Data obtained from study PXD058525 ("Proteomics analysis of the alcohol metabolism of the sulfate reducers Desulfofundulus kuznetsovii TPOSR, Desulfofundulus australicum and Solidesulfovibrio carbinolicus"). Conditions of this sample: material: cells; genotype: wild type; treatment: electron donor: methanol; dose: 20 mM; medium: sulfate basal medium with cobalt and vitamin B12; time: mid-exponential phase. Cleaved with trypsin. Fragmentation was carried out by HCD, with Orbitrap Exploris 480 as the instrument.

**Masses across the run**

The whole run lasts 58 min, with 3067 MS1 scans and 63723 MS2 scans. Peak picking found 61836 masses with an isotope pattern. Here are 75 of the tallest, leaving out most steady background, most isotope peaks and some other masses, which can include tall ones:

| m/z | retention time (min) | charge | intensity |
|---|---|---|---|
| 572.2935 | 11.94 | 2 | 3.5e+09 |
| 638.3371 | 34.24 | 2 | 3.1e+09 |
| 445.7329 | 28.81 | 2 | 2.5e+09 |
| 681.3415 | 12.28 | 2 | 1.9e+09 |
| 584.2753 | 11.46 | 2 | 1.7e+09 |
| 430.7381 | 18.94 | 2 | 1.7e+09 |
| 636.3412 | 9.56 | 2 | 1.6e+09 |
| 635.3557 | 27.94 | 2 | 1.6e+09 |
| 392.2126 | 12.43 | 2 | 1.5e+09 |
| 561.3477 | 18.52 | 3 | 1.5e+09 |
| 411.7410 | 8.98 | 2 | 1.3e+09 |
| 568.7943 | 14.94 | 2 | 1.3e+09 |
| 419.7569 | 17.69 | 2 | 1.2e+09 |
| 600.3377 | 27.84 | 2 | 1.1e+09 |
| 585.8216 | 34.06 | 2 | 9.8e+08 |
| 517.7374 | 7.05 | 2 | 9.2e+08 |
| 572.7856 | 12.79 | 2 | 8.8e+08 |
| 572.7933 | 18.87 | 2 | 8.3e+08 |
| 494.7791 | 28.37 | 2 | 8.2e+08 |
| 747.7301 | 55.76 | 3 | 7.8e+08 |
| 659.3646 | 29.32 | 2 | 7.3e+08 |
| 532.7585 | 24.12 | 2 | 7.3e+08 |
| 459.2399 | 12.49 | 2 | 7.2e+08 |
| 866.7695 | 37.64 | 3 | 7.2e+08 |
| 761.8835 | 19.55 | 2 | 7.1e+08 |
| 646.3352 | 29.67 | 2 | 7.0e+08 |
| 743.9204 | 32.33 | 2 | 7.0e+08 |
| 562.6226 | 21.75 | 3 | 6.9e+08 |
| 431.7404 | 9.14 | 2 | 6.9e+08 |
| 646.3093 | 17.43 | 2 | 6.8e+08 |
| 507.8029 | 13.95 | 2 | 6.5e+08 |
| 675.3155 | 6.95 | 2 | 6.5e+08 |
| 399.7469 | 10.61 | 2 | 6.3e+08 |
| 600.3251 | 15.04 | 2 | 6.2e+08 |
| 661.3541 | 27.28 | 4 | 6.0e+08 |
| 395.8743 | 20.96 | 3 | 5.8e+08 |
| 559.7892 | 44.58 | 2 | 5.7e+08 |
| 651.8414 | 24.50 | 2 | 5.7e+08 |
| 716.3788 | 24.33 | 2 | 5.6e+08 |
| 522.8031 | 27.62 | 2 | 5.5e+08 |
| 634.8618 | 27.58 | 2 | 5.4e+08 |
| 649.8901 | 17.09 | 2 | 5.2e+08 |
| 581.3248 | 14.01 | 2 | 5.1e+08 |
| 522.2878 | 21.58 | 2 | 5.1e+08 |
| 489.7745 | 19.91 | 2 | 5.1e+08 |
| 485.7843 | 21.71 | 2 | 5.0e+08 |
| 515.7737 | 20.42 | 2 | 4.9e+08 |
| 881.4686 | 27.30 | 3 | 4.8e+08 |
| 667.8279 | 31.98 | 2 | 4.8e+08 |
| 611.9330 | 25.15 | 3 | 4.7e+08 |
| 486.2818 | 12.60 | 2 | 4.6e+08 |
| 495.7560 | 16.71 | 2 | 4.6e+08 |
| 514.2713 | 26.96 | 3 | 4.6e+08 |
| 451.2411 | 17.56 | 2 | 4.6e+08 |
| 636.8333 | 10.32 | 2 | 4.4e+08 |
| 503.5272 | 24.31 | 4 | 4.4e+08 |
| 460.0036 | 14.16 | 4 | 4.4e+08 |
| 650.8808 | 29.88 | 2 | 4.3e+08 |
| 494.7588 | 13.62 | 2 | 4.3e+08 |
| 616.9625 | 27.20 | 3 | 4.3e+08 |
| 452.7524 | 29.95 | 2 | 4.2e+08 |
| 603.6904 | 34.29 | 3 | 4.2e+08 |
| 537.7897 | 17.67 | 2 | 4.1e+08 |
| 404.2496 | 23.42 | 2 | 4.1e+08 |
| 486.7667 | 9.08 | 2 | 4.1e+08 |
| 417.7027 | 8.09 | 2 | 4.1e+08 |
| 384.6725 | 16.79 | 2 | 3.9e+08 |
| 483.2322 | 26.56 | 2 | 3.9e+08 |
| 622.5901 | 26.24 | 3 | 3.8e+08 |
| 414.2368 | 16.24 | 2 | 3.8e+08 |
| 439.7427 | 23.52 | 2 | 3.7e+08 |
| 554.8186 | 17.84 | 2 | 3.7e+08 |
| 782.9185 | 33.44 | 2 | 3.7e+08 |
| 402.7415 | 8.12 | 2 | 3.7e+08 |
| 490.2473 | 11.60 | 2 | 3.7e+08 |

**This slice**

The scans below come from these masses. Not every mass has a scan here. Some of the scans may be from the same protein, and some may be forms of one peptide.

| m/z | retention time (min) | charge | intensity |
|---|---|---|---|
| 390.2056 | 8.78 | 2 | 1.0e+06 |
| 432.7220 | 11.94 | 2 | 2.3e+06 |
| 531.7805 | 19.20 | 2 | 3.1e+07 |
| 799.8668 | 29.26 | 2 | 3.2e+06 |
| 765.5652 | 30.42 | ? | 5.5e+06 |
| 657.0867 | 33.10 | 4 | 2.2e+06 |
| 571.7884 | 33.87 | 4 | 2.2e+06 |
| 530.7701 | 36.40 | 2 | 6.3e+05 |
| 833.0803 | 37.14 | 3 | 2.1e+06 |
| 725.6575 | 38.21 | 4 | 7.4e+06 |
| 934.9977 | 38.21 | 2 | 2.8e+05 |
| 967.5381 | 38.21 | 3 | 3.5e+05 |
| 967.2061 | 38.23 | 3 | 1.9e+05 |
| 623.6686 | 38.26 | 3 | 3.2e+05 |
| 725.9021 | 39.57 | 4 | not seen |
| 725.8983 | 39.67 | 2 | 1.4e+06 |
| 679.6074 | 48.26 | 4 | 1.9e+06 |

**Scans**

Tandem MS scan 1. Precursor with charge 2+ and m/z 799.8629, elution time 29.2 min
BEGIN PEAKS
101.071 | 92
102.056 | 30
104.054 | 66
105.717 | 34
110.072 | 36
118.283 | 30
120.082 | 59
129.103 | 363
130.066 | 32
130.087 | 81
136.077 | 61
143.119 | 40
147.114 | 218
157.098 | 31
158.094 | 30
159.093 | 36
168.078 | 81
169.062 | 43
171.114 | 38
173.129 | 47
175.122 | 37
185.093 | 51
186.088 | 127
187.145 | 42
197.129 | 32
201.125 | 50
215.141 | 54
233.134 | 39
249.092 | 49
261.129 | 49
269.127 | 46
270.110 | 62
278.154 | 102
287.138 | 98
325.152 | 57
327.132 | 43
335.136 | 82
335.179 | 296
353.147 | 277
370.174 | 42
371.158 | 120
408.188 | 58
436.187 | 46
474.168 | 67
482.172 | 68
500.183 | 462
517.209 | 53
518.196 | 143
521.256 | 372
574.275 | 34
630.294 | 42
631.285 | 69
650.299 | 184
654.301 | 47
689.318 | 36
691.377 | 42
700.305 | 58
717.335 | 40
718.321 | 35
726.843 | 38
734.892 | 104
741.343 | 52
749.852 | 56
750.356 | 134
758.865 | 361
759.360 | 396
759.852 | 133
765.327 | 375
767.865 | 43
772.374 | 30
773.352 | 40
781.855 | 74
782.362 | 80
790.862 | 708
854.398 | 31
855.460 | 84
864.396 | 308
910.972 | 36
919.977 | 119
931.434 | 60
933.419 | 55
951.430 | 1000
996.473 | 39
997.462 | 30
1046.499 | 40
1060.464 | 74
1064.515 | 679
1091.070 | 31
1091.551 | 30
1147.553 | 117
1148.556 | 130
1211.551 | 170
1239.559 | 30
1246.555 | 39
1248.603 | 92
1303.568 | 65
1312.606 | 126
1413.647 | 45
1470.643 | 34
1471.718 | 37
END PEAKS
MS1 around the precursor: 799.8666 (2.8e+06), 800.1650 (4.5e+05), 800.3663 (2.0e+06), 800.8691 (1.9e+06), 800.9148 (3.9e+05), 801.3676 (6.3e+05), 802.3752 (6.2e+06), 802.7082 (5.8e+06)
Peak labels: 147.11 y1 +K, 278.15 y2 +M, 335.18 y3 +G, 521.26 y4 +W, 650.30 y5 +E, 765.33 y6 +D, 864.40 y7 +V, 951.43 y8 +S, 1064.52 y9 +L, 1211.55 y10 +M[Oxidation], 1312.61 y11 +T, 1413.65 y12 +T, 186.09 b2 +QG, 287.14 b3 +T, 129.10 y1-H2O, 130.09 y1-NH3, 261.13 y2-NH3, 933.42 y8-H2O, 1046.50 y9-H2O, 1147.55 y10-CH4SO, 1248.60 y11-CH4SO, 168.08 b2-H2O, 169.06 b2-NH3, 269.13 b3-H2O, 270.11 b3-NH3, 370.17 b4-H2O, 371.16 b4-NH3, 517.21 b5-H2O, 518.20 b5-NH3, 630.29 b6-H2O, 631.29 b6-NH3, 717.34 b7-H2O, 1060.46 b10-H2O, 1246.56 b11-H2O, 1303.57 b12-H2O, 101.07 a1, 158.09 a2, 767.87 p-CH4SO++, 790.86 p-H2O++, 173.13 int(LS-CO), 201.13 int(LS), 249.09 int(TM[Oxidation]), 102.06 immonium E, 104.05 immonium M, 159.09 immonium W, 1148.56 y10-CH4SO isotope
Top hit: QGTTM[Oxidation]LSVDEWGMK
P(correct): 0.90
From: Small ribosomal subunit protein bS6 (rpsF, A0A4P6HLX1, Solidesulfovibrio carbinolicus)

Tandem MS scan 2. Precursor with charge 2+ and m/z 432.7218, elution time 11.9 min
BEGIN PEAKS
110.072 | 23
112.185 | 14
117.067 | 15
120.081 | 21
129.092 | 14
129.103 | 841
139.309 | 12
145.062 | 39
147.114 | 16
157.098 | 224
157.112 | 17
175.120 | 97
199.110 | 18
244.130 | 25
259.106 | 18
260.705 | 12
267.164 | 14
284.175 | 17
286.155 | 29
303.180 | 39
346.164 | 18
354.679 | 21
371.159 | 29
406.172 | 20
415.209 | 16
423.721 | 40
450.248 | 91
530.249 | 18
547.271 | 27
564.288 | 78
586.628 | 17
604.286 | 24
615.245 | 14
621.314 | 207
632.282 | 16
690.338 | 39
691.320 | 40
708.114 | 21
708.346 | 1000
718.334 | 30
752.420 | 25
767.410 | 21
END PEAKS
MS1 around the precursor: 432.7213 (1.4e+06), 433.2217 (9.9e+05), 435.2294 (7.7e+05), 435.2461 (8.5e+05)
Peak labels: 175.12 y1 +R, 303.18 y2 +Q, 450.25 y3 +F, 564.29 y4 +N, 621.31 y5 +G, 708.35 y6 +S, 354.68 y6++, 157.10 b2 +GV, 244.13 b3 +S, 286.16 y2-NH3, 547.27 y4-NH3, 604.29 y5-NH3, 690.34 y6-H2O, 691.32 y6-NH3, 346.16 y6-NH3++, 129.10 a2, 423.72 p-H2O++, 117.07 int(SG-CO), 145.06 int(SG), 259.11 int(SGN), 406.17 int(SGNF), 120.08 immonium F
Top hit: GVSGNFQR
P(correct): 0.99
From: Class I SAM-dependent methyltransferase (C3Y92_16680, A0A4P6HRE1, Solidesulfovibrio carbinolicus)

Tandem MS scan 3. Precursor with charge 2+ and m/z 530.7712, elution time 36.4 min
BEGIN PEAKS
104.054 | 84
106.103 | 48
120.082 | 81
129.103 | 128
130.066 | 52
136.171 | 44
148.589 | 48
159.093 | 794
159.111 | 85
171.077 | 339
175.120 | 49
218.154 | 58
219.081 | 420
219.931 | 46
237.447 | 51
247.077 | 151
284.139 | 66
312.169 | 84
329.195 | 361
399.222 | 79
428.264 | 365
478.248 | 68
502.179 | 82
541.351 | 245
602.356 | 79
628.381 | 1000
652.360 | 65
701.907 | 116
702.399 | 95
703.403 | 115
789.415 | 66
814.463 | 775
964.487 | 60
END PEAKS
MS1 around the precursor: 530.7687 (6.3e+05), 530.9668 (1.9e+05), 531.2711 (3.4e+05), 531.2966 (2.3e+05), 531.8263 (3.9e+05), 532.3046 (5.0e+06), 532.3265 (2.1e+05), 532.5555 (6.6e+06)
Peak labels: 175.12 y1 +R, 329.20 y3 +GP, 428.26 y4 +V, 541.35 y5 +L, 628.38 y6 +S, 814.46 y7 +W, 247.08 b2 +DM, 312.17 y3-NH3, 399.22 y7-NH3++, 502.18 b4-H2O, 219.08 a2, 104.05 immonium M, 159.09 immonium W
Top hit: DMWSLVGPR
P(correct): 0.99
From: Peptide ABC transporter permease (C3Y92_09445, A0A4P6HJP4, Solidesulfovibrio carbinolicus)

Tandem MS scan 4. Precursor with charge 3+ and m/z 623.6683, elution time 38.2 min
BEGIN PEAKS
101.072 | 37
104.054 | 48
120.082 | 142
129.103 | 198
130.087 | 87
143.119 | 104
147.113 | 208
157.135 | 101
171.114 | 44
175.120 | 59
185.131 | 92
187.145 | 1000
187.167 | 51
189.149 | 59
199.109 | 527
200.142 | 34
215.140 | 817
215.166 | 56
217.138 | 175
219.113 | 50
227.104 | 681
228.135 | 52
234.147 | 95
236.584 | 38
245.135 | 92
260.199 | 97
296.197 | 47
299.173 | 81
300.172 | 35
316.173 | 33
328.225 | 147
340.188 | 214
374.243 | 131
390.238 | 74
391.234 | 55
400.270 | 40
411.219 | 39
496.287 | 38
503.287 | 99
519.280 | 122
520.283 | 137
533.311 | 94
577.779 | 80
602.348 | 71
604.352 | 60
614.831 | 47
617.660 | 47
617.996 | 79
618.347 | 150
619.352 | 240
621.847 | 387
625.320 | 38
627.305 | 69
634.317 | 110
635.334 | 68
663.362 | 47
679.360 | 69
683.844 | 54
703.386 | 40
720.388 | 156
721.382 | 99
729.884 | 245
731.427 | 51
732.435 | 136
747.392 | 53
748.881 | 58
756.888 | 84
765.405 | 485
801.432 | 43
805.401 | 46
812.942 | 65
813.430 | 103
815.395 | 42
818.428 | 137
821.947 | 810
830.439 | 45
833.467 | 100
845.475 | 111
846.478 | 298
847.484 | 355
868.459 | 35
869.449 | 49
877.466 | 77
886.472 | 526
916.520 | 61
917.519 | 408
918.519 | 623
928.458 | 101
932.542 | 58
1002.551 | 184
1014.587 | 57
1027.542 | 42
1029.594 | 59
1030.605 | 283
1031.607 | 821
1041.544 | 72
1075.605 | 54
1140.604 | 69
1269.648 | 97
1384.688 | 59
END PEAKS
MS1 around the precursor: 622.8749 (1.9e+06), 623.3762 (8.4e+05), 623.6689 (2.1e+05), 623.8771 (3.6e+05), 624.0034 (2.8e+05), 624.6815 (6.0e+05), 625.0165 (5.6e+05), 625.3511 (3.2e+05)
Peak labels: 147.11 y1 +K, 260.20 y2 +L, 374.24 y3 +N, 503.29 y4 +E, 602.35 y5 +V, 621.85 y10++, 679.36 y11++ +D, 729.88 y12++ +T, 765.41 y13++ +A, 821.95 y14++ +L, 886.47 y15++ +E, 227.10 b2 +PE, 340.19 b3 +L, 627.31 b6 +ATD, 577.78 b10++, 634.32 b11++ +I, 805.40 b14++ +VEN, 129.10 y1-H2O, 130.09 y1-NH3, 721.38 y12-NH3++, 756.89 y13-NH3++, 812.94 y14-H2O++, 813.43 y14-NH3++, 877.47 y15-H2O++, 625.32 b11-H2O++, 199.11 a2, 617.66 p-H2O+++, 618.00 p-NH3+++, 101.07 immonium Q
Top hit: PELATDNRQEIVENLK
P(correct): 0.99
From: Small ribosomal subunit protein bS6 (rpsF, A0A4P6HLX1, Solidesulfovibrio carbinolicus)

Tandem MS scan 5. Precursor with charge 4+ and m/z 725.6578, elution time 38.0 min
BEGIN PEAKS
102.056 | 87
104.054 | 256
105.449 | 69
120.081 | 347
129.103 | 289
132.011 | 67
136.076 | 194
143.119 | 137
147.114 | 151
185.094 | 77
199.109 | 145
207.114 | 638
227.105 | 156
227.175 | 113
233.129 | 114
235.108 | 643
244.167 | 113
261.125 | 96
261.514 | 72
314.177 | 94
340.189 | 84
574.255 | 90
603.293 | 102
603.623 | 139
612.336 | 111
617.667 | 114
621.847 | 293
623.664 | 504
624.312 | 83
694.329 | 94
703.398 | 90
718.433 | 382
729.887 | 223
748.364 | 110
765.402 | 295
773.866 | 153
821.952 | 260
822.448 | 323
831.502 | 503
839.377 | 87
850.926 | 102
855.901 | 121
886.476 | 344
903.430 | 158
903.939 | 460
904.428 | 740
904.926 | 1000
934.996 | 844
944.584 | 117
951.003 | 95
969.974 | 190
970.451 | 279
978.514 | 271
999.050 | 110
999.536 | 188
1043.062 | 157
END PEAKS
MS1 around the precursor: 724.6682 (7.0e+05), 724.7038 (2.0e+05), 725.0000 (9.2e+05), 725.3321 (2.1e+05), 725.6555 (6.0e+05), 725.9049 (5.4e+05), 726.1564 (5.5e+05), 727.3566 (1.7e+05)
Against scan 4, this peptide measures about 1030.62 Da heavier. Shared peaks include that scan's y1, y10++, y12++, y13++ and y14++.
Peak labels: 147.11 y1 +K, 621.85 y10++, 729.89 y12++ +TD, 765.40 y13++ +A, 821.95 y14++ +L, 935.00 y16++ +PE, 623.66 y16+++, 978.51 y17++ +S, 831.50 b7, 944.58 b8 +L, 886.48 b16++, 129.10 y1-H2O, 340.19 int(PEL), 102.06 immonium E, 136.08 immonium Y, 822.45 y14++ isotope
Top hit: KYEALLLLSPELATDNRQEIVENLK
P(correct): 0.90
From: Small ribosomal subunit protein bS6 (rpsF, A0A4P6HLX1, Solidesulfovibrio carbinolicus)

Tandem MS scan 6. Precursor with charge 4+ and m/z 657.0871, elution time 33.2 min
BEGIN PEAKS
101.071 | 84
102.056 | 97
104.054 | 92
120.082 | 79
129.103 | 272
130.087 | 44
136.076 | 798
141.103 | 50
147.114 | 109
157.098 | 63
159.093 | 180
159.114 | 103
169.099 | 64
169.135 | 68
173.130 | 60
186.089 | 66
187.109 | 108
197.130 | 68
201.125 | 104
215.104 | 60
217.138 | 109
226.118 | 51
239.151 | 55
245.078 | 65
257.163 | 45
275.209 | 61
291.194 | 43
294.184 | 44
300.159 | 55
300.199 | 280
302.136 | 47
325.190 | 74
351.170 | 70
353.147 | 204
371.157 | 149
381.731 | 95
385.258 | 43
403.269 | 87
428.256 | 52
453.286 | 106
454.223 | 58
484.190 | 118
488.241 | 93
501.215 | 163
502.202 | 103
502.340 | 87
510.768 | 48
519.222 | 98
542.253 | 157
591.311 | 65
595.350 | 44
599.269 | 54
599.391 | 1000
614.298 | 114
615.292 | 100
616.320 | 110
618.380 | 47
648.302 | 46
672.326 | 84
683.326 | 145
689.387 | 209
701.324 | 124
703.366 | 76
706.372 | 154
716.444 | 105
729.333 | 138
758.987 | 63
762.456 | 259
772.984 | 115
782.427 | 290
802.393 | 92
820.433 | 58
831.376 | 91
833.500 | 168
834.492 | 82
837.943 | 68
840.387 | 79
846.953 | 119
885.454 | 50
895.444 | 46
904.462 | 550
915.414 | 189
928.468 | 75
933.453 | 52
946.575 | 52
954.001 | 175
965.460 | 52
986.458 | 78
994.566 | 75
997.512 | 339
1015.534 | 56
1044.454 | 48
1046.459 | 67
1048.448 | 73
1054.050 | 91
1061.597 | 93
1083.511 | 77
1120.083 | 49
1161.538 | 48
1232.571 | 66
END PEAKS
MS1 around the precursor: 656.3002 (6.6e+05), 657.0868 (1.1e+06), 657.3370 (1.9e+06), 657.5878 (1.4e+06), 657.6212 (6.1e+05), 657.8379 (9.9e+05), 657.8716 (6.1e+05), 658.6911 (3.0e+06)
Peak labels: 147.11 y1 +K, 275.21 y2 +K, 403.27 y3 +Q, 502.34 y4 +V, 599.39 y5 +P, 300.20 y5++, 762.46 y6 +Y, 381.73 y6++, 833.50 y7 +A, 946.58 y8 +L, 1061.60 y9 +D, 595.35 y10++ +K, 689.39 y12++ +GM, 782.43 y13++ +W, 846.95 y14++ +E, 904.46 y15++ +D, 954.00 y16++ +V, 997.51 y17++ +S, 1054.05 y18++ +L, 186.09 b2 +QG, 519.22 b5 +TTM, 933.45 b9, 840.39 b15++, 129.10 y1-H2O, 130.09 y1-NH3, 385.26 y3-H2O, 837.94 y14-H2O++, 895.44 y15-H2O++, 371.16 b4-NH3, 501.22 b5-H2O, 502.20 b5-NH3, 614.30 b6-H2O, 615.29 b6-NH3, 701.32 b7-H2O, 915.41 b9-H2O, 1044.45 b10-H2O, 831.38 b15-H2O++, 101.07 a1, 159.11 int(SV-CO), 169.10 int(SV-H2O), 169.14 int(PV-CO), 173.13 int(LS-CO), 187.11 int(SV), 197.13 int(PV), 201.13 int(LS), 215.10 int(VD), 245.08 int(DE), 257.16 int(QK), 300.16 int(DLA), 302.14 int(SVD), 325.19 int(PVQ), 428.26 int(KDLA), 453.29 int(PVQK), 102.06 immonium E, 104.05 immonium M, 136.08 immonium Y, 159.09 immonium W
Top hit: QGTTMLSVDEWGMKDLAYPVQKK
P(correct): 0.99
From: Small ribosomal subunit protein bS6 (rpsF, A0A4P6HLX1, Solidesulfovibrio carbinolicus)

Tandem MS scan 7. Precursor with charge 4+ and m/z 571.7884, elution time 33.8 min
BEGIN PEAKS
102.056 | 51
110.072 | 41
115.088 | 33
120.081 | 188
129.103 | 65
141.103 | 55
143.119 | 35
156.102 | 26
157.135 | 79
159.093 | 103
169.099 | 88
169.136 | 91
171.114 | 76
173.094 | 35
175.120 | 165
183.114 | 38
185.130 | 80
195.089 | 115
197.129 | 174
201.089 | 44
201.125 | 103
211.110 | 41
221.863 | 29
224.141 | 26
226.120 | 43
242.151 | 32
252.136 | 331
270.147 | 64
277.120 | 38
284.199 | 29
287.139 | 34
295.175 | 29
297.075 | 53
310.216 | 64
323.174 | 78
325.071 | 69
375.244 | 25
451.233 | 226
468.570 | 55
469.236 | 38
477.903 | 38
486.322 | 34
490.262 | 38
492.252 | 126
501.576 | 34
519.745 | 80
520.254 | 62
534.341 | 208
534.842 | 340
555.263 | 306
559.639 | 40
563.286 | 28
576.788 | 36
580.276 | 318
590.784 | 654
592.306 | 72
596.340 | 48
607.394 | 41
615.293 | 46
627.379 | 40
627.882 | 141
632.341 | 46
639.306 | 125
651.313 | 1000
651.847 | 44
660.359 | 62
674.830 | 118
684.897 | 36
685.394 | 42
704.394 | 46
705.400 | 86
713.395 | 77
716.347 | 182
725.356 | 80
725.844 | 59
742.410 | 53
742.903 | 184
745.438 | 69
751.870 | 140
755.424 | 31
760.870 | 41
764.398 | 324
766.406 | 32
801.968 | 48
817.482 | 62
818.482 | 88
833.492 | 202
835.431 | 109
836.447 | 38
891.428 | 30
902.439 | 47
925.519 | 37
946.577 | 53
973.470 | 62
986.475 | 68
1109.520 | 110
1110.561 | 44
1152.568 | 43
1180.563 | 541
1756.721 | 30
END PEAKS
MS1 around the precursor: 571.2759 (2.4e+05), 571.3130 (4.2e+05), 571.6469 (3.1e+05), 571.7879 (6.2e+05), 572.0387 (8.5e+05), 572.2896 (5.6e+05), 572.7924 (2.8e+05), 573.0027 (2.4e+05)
Peak labels: 175.12 y1 +R, 451.23 y3 +FE, 226.12 y3++, 580.28 y4 +E, 651.31 y5 +A, 764.40 y6 +I, 835.43 y7 +A, 195.09 b2 +GH, 891.43 b7, 519.75 b8++ +F, 1109.52 b9 +A, 555.26 b9++, 1180.56 b10 +A, 590.78 b10++, 639.31 b11++ +P, 674.83 b12++ +A, 725.36 b13++ +T, 760.87 b14++ +A, 287.14 y2-NH3, 716.35 b13-H2O++, 751.87 b14-H2O++, 1152.57 a10, 141.10 int(AP-CO), 157.14 int(AI-CO), 169.10 int(AP), 173.09 int(AT), 185.13 int(AI), 201.09 int(AE), 252.14 int(PAT-H2O), 270.15 int(PAT), 277.12 int(FE), 102.06 immonium E, 110.07 immonium H, 120.08 immonium F
Top hit: GHYTRFEFAAPATAIAEFER
P(correct): 0.99
From: Small ribosomal subunit protein bS6 (rpsF, A0A4P6HLX1, Solidesulfovibrio carbinolicus)

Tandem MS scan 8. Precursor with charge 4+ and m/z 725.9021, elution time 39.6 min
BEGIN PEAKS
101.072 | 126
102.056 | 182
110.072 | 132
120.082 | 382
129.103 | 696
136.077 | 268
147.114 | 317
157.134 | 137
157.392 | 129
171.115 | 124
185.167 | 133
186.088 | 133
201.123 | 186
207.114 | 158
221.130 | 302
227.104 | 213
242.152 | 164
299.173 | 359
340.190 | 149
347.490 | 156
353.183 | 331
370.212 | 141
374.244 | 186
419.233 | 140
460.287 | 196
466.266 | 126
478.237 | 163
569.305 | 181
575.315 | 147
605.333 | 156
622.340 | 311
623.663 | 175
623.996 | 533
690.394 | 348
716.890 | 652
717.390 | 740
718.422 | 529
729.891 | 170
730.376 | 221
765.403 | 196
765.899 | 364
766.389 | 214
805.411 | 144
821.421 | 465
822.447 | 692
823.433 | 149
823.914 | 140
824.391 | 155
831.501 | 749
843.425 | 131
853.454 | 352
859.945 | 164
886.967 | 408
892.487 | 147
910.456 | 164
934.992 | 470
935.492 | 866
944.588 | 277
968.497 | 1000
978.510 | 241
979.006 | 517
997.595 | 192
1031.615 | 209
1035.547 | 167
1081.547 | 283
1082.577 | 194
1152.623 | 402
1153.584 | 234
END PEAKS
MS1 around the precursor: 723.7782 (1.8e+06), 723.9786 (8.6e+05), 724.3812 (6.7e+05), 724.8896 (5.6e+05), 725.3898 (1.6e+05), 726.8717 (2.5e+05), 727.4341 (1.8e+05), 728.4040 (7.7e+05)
Relative to scan 5, the neutral mass is about 0.98 Da heavier. The peaks in common include that scan's b7, b8 and y1. Shifted by that mass, divided by the ion's charge: that scan's b16++ to 886.97, y10++ to 622.34, y12++ to 730.38, y13++ to 765.90, y14++ to 822.45.
Peak labels: 147.11 y1 +K, 374.24 y3 +NL, 622.34 y10++, 730.38 y12++ +TD, 765.90 y13++ +A, 822.45 y14++ +L, 935.49 y16++ +PE, 624.00 y16+++, 979.01 y17++ +S, 1035.55 y18++ +L, 605.33 b5, 718.42 b6 +L, 831.50 b7 +L, 944.59 b8 +L, 1031.62 b9 +S, 886.97 b16++, 129.10 y1-H2O, 340.19 int(PEL), 101.07 immonium Q, 102.06 immonium E, 136.08 immonium Y
Top hit: KYEALLLLSPELATDN[Deamidated]RQEIVENLK
P(correct): 0.70
Alternatives: KYEALLLLSPELATDNRQ[Deamidated]EIVENLK, probability 0.15; KYEALLLLSPELATDNRQEIVEN[Deamidated]LK, probability 0.05
Same sequence; the site is what is uncertain.
From: Small ribosomal subunit protein bS6 (rpsF, A0A4P6HLX1, Solidesulfovibrio carbinolicus)

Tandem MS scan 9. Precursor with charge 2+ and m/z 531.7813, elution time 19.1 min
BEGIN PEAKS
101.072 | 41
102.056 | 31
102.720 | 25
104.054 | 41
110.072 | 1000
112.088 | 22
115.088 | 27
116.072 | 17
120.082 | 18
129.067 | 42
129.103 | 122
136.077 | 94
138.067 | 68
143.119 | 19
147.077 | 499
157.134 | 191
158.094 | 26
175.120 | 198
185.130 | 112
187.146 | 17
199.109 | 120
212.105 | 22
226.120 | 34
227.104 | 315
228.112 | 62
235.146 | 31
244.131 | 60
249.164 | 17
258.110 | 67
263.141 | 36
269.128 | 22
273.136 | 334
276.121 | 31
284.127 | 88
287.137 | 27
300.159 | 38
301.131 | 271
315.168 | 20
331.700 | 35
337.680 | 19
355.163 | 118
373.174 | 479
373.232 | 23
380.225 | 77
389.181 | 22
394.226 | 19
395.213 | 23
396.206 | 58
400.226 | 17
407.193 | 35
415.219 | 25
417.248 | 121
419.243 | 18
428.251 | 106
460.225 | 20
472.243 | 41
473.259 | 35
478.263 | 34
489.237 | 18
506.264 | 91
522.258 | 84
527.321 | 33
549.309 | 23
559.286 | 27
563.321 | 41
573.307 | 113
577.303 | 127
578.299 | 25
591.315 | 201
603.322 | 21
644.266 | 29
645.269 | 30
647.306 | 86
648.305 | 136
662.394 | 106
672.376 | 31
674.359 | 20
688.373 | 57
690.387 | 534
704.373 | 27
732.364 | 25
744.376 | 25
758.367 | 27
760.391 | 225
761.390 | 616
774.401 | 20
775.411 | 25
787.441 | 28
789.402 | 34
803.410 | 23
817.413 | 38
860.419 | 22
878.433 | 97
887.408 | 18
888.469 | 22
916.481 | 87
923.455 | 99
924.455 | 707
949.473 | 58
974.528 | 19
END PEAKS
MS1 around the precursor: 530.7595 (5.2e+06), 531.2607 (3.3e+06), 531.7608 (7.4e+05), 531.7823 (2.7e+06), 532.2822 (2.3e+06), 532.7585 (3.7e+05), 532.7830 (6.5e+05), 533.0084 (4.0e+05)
Peak labels: 147.08 y2 +GA, 276.12 y3 +E, 373.17 y4 +P, 472.24 y5 +V, 878.43 y8 +DKY, 949.47 y9 +A, 185.13 b2 +LA, 300.16 b3 +D, 428.25 b4 +K, 591.32 b5 +Y, 690.39 b6 +V, 787.44 b7 +P, 394.23 b7++, 916.48 b8 +E, 129.07 y2-H2O, 258.11 y3-H2O, 355.16 y4-H2O, 860.42 y8-H2O, 573.31 b5-H2O, 672.38 b6-H2O, 157.13 a2, 563.32 a5, 662.39 a6, 284.13 int(PEG), 315.17 int(ADK), 407.19 int(DKY), 489.24 int(YVPE), 506.26 int(DKYV), 102.06 immonium E, 136.08 immonium Y
Top hit: LADKYVPEGA
P(correct): 0.99
From: Small ribosomal subunit protein bS6 (rpsF, A0A4P6HLX1, Solidesulfovibrio carbinolicus)
Probable co-eluting peptide: HYLDDLER, charge 2, m/z 530.76; its peaks: 175.12 y1, 301.13 b2, 417.25 y3, 647.31 y5, 760.39 y6, 923.46 y7

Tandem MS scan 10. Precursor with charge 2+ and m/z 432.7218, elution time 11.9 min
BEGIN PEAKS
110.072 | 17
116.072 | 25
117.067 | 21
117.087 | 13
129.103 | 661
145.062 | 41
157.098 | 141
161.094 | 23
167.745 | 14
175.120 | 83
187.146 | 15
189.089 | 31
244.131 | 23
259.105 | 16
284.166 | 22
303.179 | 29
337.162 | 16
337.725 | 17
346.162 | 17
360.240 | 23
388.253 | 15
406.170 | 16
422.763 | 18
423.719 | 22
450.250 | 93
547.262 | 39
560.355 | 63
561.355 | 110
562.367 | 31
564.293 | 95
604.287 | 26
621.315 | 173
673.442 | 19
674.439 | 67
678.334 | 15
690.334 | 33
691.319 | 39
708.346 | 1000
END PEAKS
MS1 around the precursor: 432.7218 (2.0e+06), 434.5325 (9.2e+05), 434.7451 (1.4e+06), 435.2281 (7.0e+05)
The same precursor as scan 2 and at about the same time. Recurring here: that scan's b2, b3, y1, y2, y3, y4, y5 and y6.
Peak labels: 175.12 y1 +R, 303.18 y2 +Q, 450.25 y3 +F, 564.29 y4 +N, 621.32 y5 +G, 708.35 y6 +S, 157.10 b2 +GV, 244.13 b3 +S, 547.26 y4-NH3, 604.29 y5-NH3, 690.33 y6-H2O, 691.32 y6-NH3, 346.16 y6-NH3++, 129.10 a2, 423.72 p-H2O++, 117.07 int(SG-CO), 145.06 int(SG), 259.11 int(SGN)
Top hit: GVSGNFQR
P(correct): 0.99
From: Class I SAM-dependent methyltransferase (C3Y92_16680, A0A4P6HRE1, Solidesulfovibrio carbinolicus)

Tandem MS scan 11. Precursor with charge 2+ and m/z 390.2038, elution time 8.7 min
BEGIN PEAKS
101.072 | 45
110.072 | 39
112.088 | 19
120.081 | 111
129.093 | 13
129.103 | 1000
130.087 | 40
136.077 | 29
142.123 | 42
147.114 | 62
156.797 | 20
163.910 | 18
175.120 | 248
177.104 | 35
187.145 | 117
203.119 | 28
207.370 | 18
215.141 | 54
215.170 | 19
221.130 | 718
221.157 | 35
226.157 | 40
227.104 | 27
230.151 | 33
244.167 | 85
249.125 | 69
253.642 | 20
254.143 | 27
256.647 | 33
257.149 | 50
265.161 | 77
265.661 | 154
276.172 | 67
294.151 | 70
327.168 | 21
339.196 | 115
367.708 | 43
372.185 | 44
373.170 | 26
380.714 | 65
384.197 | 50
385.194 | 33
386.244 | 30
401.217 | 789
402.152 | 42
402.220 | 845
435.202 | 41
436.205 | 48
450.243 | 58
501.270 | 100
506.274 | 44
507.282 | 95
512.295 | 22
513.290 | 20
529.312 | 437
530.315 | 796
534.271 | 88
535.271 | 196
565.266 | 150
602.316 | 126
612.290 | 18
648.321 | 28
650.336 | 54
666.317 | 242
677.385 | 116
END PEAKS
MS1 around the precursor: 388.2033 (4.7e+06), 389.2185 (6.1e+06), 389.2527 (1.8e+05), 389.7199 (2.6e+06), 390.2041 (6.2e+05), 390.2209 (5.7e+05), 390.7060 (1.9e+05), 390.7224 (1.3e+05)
Peak labels: 147.11 y1 +K, 294.15 y2 +M[Oxidation], 450.24 y4 +GV, 565.27 y5 +D, 666.32 y6 +T, 215.14 b2 +IT, 129.10 y1-H2O, 130.09 y1-NH3, 230.15 y2-CH4SO, 386.24 y4-CH4SO, 501.27 y5-CH4SO, 602.32 y6-CH4SO, 187.15 a2
Top hit: ITDGVM[Oxidation]K
P(correct): 0.90
From: Small ribosomal subunit protein bS6 (rpsF, A0A4P6HLX1, Solidesulfovibrio carbinolicus)

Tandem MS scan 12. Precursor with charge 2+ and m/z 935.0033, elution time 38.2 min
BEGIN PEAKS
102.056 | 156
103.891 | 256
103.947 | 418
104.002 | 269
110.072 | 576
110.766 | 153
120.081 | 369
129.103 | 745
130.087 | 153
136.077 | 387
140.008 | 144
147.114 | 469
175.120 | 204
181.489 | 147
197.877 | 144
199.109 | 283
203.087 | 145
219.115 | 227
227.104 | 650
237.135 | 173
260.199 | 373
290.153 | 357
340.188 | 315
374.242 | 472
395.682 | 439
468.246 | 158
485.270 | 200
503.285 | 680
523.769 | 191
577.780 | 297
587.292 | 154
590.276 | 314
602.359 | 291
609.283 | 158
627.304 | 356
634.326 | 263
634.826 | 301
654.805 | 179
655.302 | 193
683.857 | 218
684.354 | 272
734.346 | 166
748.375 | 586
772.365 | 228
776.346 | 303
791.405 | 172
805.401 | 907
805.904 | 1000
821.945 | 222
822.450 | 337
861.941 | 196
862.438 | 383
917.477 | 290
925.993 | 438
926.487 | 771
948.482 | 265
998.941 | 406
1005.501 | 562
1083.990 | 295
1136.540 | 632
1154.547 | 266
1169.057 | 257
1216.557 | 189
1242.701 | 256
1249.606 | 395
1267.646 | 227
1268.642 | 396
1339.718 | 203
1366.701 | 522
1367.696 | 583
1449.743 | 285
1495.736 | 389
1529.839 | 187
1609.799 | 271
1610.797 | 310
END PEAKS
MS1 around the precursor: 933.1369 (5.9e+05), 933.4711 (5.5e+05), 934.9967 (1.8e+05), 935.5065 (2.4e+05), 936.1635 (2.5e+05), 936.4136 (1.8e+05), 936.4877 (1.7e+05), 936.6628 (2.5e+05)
The same neutral mass as scan 4, at another charge and at about the same time. Recurring here: that scan's b11++, b14++, y1, y2, y3, y4, y5 and y14++.
Peak labels: 147.11 y1 +K, 260.20 y2 +L, 374.24 y3 +N, 503.29 y4 +E, 602.36 y5 +V, 1242.70 y10, 821.95 y14++, 227.10 b2 +PE, 340.19 b3 +L, 627.30 b6 +ATD, 1154.55 b10, 577.78 b10++, 1267.65 b11 +I, 634.33 b11++, 1366.70 b12 +V, 683.86 b12++, 1495.74 b13 +E, 748.38 b13++, 1609.80 b14 +N, 805.40 b14++, 861.94 b15++ +L, 129.10 y1-H2O, 130.09 y1-NH3, 485.27 y4-H2O, 1339.72 y11-H2O, 609.28 b6-H2O, 1136.54 b10-H2O, 1249.61 b11-H2O, 199.11 a2, 925.99 p-H2O++, 926.49 p-NH3++, 102.06 immonium E, 634.83 b11++ isotope, 684.35 b12++ isotope, 805.90 b14++ isotope, 822.45 y14++ isotope, 862.44 b15++ isotope, 1367.70 b12 isotope, 1610.80 b14 isotope
Top hit: PELATDNRQEIVENLK
P(correct): 0.90
From: Small ribosomal subunit protein bS6 (rpsF, A0A4P6HLX1, Solidesulfovibrio carbinolicus)

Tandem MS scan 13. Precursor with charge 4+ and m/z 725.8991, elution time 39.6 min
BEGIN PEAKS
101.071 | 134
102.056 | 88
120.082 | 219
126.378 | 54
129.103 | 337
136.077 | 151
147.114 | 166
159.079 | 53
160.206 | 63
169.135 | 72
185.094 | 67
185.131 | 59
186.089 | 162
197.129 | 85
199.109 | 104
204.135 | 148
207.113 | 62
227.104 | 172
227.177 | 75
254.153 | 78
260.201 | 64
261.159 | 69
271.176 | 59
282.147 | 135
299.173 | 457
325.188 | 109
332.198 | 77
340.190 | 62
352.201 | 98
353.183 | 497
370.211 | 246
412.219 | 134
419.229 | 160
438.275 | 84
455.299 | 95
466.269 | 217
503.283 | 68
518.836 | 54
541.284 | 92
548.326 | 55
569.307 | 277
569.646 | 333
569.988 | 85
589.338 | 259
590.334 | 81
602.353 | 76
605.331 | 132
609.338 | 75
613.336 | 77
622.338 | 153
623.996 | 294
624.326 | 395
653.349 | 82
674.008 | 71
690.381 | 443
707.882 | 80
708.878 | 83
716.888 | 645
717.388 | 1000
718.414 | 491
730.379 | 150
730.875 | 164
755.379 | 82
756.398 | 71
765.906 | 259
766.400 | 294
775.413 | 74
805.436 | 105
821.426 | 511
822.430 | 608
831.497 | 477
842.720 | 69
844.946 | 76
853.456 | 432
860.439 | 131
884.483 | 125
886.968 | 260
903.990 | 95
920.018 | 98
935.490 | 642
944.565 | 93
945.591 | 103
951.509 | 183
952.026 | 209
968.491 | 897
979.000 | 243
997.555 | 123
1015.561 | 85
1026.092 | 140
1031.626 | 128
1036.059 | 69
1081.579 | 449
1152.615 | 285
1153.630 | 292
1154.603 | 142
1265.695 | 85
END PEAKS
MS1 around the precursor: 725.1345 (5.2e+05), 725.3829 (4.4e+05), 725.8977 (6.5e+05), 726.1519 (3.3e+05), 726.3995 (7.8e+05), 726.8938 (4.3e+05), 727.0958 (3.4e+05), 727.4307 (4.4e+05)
Relative to scan 5, this peptide measures about 0.97 Da heavier. The peaks in common include scan 5's b7, b8 and y1. Shifted by that mass, divided by the ion's charge: scan 5's b16++ to 886.97, y10++ to 622.34, y12++ to 730.38, y14++ to 822.43, y16++ to 935.49.
Peak labels: 147.11 y1 +K, 260.20 y2 +L, 503.28 y4 +EN, 602.35 y5 +V, 622.34 y10++, 730.38 y12++ +TD, 765.91 y13++ +A, 822.43 y14++ +L, 935.49 y16++ +PE, 624.00 y16+++, 979.00 y17++ +S, 605.33 b5, 718.41 b6 +L, 831.50 b7 +L, 944.57 b8 +L, 1031.63 b9 +S, 886.97 b16++, 129.10 y1-H2O, 613.34 y10-H2O++, 340.19 int(PEL), 101.07 immonium Q, 102.06 immonium E, 136.08 immonium Y, 624.33 y16+++ isotope, 730.88 y12++ isotope
Top hit: KYEALLLLSPELATDN[Deamidated]RQEIVENLK
P(correct): 0.70
Alternatives: KYEALLLLSPELATDNRQ[Deamidated]EIVENLK, probability 0.20
Same sequence; the site is what is uncertain.
From: Small ribosomal subunit protein bS6 (rpsF, A0A4P6HLX1, Solidesulfovibrio carbinolicus)

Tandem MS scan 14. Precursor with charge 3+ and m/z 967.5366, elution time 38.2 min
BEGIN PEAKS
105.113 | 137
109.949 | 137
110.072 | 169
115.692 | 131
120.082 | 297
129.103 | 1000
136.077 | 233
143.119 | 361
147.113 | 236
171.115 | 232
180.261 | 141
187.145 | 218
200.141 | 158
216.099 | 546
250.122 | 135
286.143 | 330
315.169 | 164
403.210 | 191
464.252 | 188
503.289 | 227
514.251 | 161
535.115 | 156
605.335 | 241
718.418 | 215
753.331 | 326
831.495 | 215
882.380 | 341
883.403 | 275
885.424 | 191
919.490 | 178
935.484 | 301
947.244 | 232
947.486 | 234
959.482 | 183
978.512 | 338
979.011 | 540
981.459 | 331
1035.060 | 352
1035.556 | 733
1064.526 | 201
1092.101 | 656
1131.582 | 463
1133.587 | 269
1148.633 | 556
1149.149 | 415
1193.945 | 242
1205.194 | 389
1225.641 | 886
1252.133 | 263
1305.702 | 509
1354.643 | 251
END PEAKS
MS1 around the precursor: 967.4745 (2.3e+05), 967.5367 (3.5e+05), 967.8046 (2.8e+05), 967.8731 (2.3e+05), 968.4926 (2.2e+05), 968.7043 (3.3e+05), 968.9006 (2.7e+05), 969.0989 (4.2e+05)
Against scan 5, this peptide measures about 0.99 Da heavier. Recurring here: that scan's b7 and y1. Shifted by that mass, divided by the ion's charge: scan 5's y16++ to 935.48, y17++ to 979.01.
Peak labels: 147.11 y1 +K, 503.29 y4 +ENL, 935.48 y16++, 979.01 y17++ +S, 1035.56 y18++ +L, 1092.10 y19++ +L, 1148.63 y20++ +L, 1205.19 y21++ +L, 605.34 b5, 718.42 b6 +L, 831.50 b7 +L, 129.10 y1-H2O, 1225.64 y10-H2O, 136.08 immonium Y
Top hit: KYEALLLLSPELATDN[Deamidated]RQEIVENLK
P(correct): 0.55
Alternatives: KYEALLLLSPELATDNRQ[Deamidated]EIVENLK, probability 0.15
Same sequence; the site is what is uncertain.
From: Small ribosomal subunit protein bS6 (rpsF, A0A4P6HLX1, Solidesulfovibrio carbinolicus), if the peptide is right

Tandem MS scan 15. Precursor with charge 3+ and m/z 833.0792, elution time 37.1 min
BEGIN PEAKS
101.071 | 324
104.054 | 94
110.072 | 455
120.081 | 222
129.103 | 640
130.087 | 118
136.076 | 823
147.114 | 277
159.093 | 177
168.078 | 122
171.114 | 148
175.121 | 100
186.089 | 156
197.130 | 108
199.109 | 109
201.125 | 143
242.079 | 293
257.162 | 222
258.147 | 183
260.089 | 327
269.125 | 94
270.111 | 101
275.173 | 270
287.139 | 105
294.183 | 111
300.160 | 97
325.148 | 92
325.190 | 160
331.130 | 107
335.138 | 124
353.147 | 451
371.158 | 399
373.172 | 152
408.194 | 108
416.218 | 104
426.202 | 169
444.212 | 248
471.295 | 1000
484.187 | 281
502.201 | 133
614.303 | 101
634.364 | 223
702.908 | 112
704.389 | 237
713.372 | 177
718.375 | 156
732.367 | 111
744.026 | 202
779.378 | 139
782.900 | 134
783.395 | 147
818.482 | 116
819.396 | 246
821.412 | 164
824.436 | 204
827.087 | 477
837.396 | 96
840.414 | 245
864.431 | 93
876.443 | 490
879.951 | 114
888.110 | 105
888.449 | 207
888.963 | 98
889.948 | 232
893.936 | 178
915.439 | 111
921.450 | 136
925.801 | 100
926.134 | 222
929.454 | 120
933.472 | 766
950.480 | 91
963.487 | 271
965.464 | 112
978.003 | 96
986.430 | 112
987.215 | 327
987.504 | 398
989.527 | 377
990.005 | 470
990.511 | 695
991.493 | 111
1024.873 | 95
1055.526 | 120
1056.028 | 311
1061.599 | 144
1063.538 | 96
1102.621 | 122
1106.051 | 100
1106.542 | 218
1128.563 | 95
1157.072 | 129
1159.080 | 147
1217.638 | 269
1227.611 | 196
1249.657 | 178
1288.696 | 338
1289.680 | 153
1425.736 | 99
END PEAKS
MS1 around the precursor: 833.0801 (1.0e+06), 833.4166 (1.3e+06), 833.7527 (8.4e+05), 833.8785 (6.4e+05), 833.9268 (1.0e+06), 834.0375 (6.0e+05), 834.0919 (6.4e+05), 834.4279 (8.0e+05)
Compared with scan 6, this peptide measures about 128.10 Da lighter. Shared peaks include that scan's b2 and y1. Moved by the same mass, divided by the ion's charge: that scan's y3 to 275.17 (y2 here), y5 to 471.30 (y4 here), y6 to 634.36 (y5 here), y8 to 818.48 (y7 here), y13++ to 718.38 (y12++ here).
Peak labels: 147.11 y1 +K, 275.17 y2 +Q, 471.30 y4 +PV, 634.36 y5 +Y, 818.48 y7 +LA, 1061.60 y9 +KD, 1249.66 y11 +GM, 718.38 y12++ +W, 782.90 y13++ +E, 840.41 y14++ +D, 889.95 y15++ +V, 933.47 y16++ +S, 990.01 y17++ +L, 1055.53 y18++ +M, 1106.05 y19++ +T, 186.09 b2 +QG, 287.14 b3 +T, 129.10 y1-H2O, 130.09 y1-NH3, 257.16 y2-H2O, 258.15 y2-NH3, 168.08 b2-H2O, 269.13 b3-H2O, 270.11 b3-NH3, 371.16 b4-NH3, 502.20 b5-NH3, 614.30 b6-H2O, 101.07 a1, 300.16 int(DLA), 325.19 int(PVQ), 104.05 immonium M, 136.08 immonium Y, 159.09 immonium W, 990.51 y17++ isotope
Top hit: QGTTMLSVDEWGMKDLAYPVQK
P(correct): 0.99
From: Small ribosomal subunit protein bS6 (rpsF, A0A4P6HLX1, Solidesulfovibrio carbinolicus)
Probable co-eluting peptide: GSDLAILAHHYQTDDVVAHADILGDSLELSR, charge 4, m/z 833.67; its peaks: 175.12 y1, 260.09 b3, 373.17 b4, 444.21 b5, 876.44 y8, 989.53 y9, 1102.62 y10, 1217.64 y11, 1425.74 y13

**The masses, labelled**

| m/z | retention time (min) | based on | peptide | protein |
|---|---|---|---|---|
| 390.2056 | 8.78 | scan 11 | ITDGVM[Oxidation]K | rpsF |
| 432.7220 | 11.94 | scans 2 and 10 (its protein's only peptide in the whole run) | GVSGNFQR | Class I SAM-dependent methyltransferase (A0A4P6HRE1) (rests on one peptide) |
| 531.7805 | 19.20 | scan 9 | LADKYVPEGA | rpsF |
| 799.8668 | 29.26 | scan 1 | QGTTM[Oxidation]LSVDEWGMK | rpsF |
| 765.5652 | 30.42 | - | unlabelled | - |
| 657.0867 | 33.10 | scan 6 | QGTTMLSVDEWGMKDLAYPVQKK | rpsF |
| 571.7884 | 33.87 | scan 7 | GHYTRFEFAAPATAIAEFER | rpsF |
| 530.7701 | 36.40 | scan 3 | DMWSLVGPR | Peptide ABC transporter permease (A0A4P6HJP4) |
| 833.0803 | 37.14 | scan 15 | QGTTMLSVDEWGMKDLAYPVQK | rpsF |
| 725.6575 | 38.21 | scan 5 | KYEALLLLSPELATDNRQEIVENLK | rpsF |
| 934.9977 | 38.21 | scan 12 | PELATDNRQEIVENLK | rpsF |
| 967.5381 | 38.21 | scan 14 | KYEALLLLSPELATDN[Deamidated]RQEIVENLK (uncertain) | rpsF, if the peptide is right |
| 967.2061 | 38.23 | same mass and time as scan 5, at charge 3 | KYEALLLLSPELATDNRQEIVENLK | rpsF |
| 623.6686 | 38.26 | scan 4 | PELATDNRQEIVENLK | rpsF |
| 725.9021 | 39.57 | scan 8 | KYEALLLLSPELATDN[Deamidated]RQEIVENLK (site uncertain) | rpsF |
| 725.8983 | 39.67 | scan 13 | KYEALLLLSPELATDN[Deamidated]RQEIVENLK (site uncertain) | rpsF |
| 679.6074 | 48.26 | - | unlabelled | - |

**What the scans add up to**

- Scans 1, 4, 5, 6, 7, 8, 9, 11, 12, 13 and 15: 8 peptides of Small ribosomal subunit protein bS6 (rpsF, A0A4P6HLX1, Solidesulfovibrio carbinolicus). These scans cover residues 3-27, 33-55, 58-77, 81-87 and 93-102 of its 102 residues. Scan 14 may belong here too.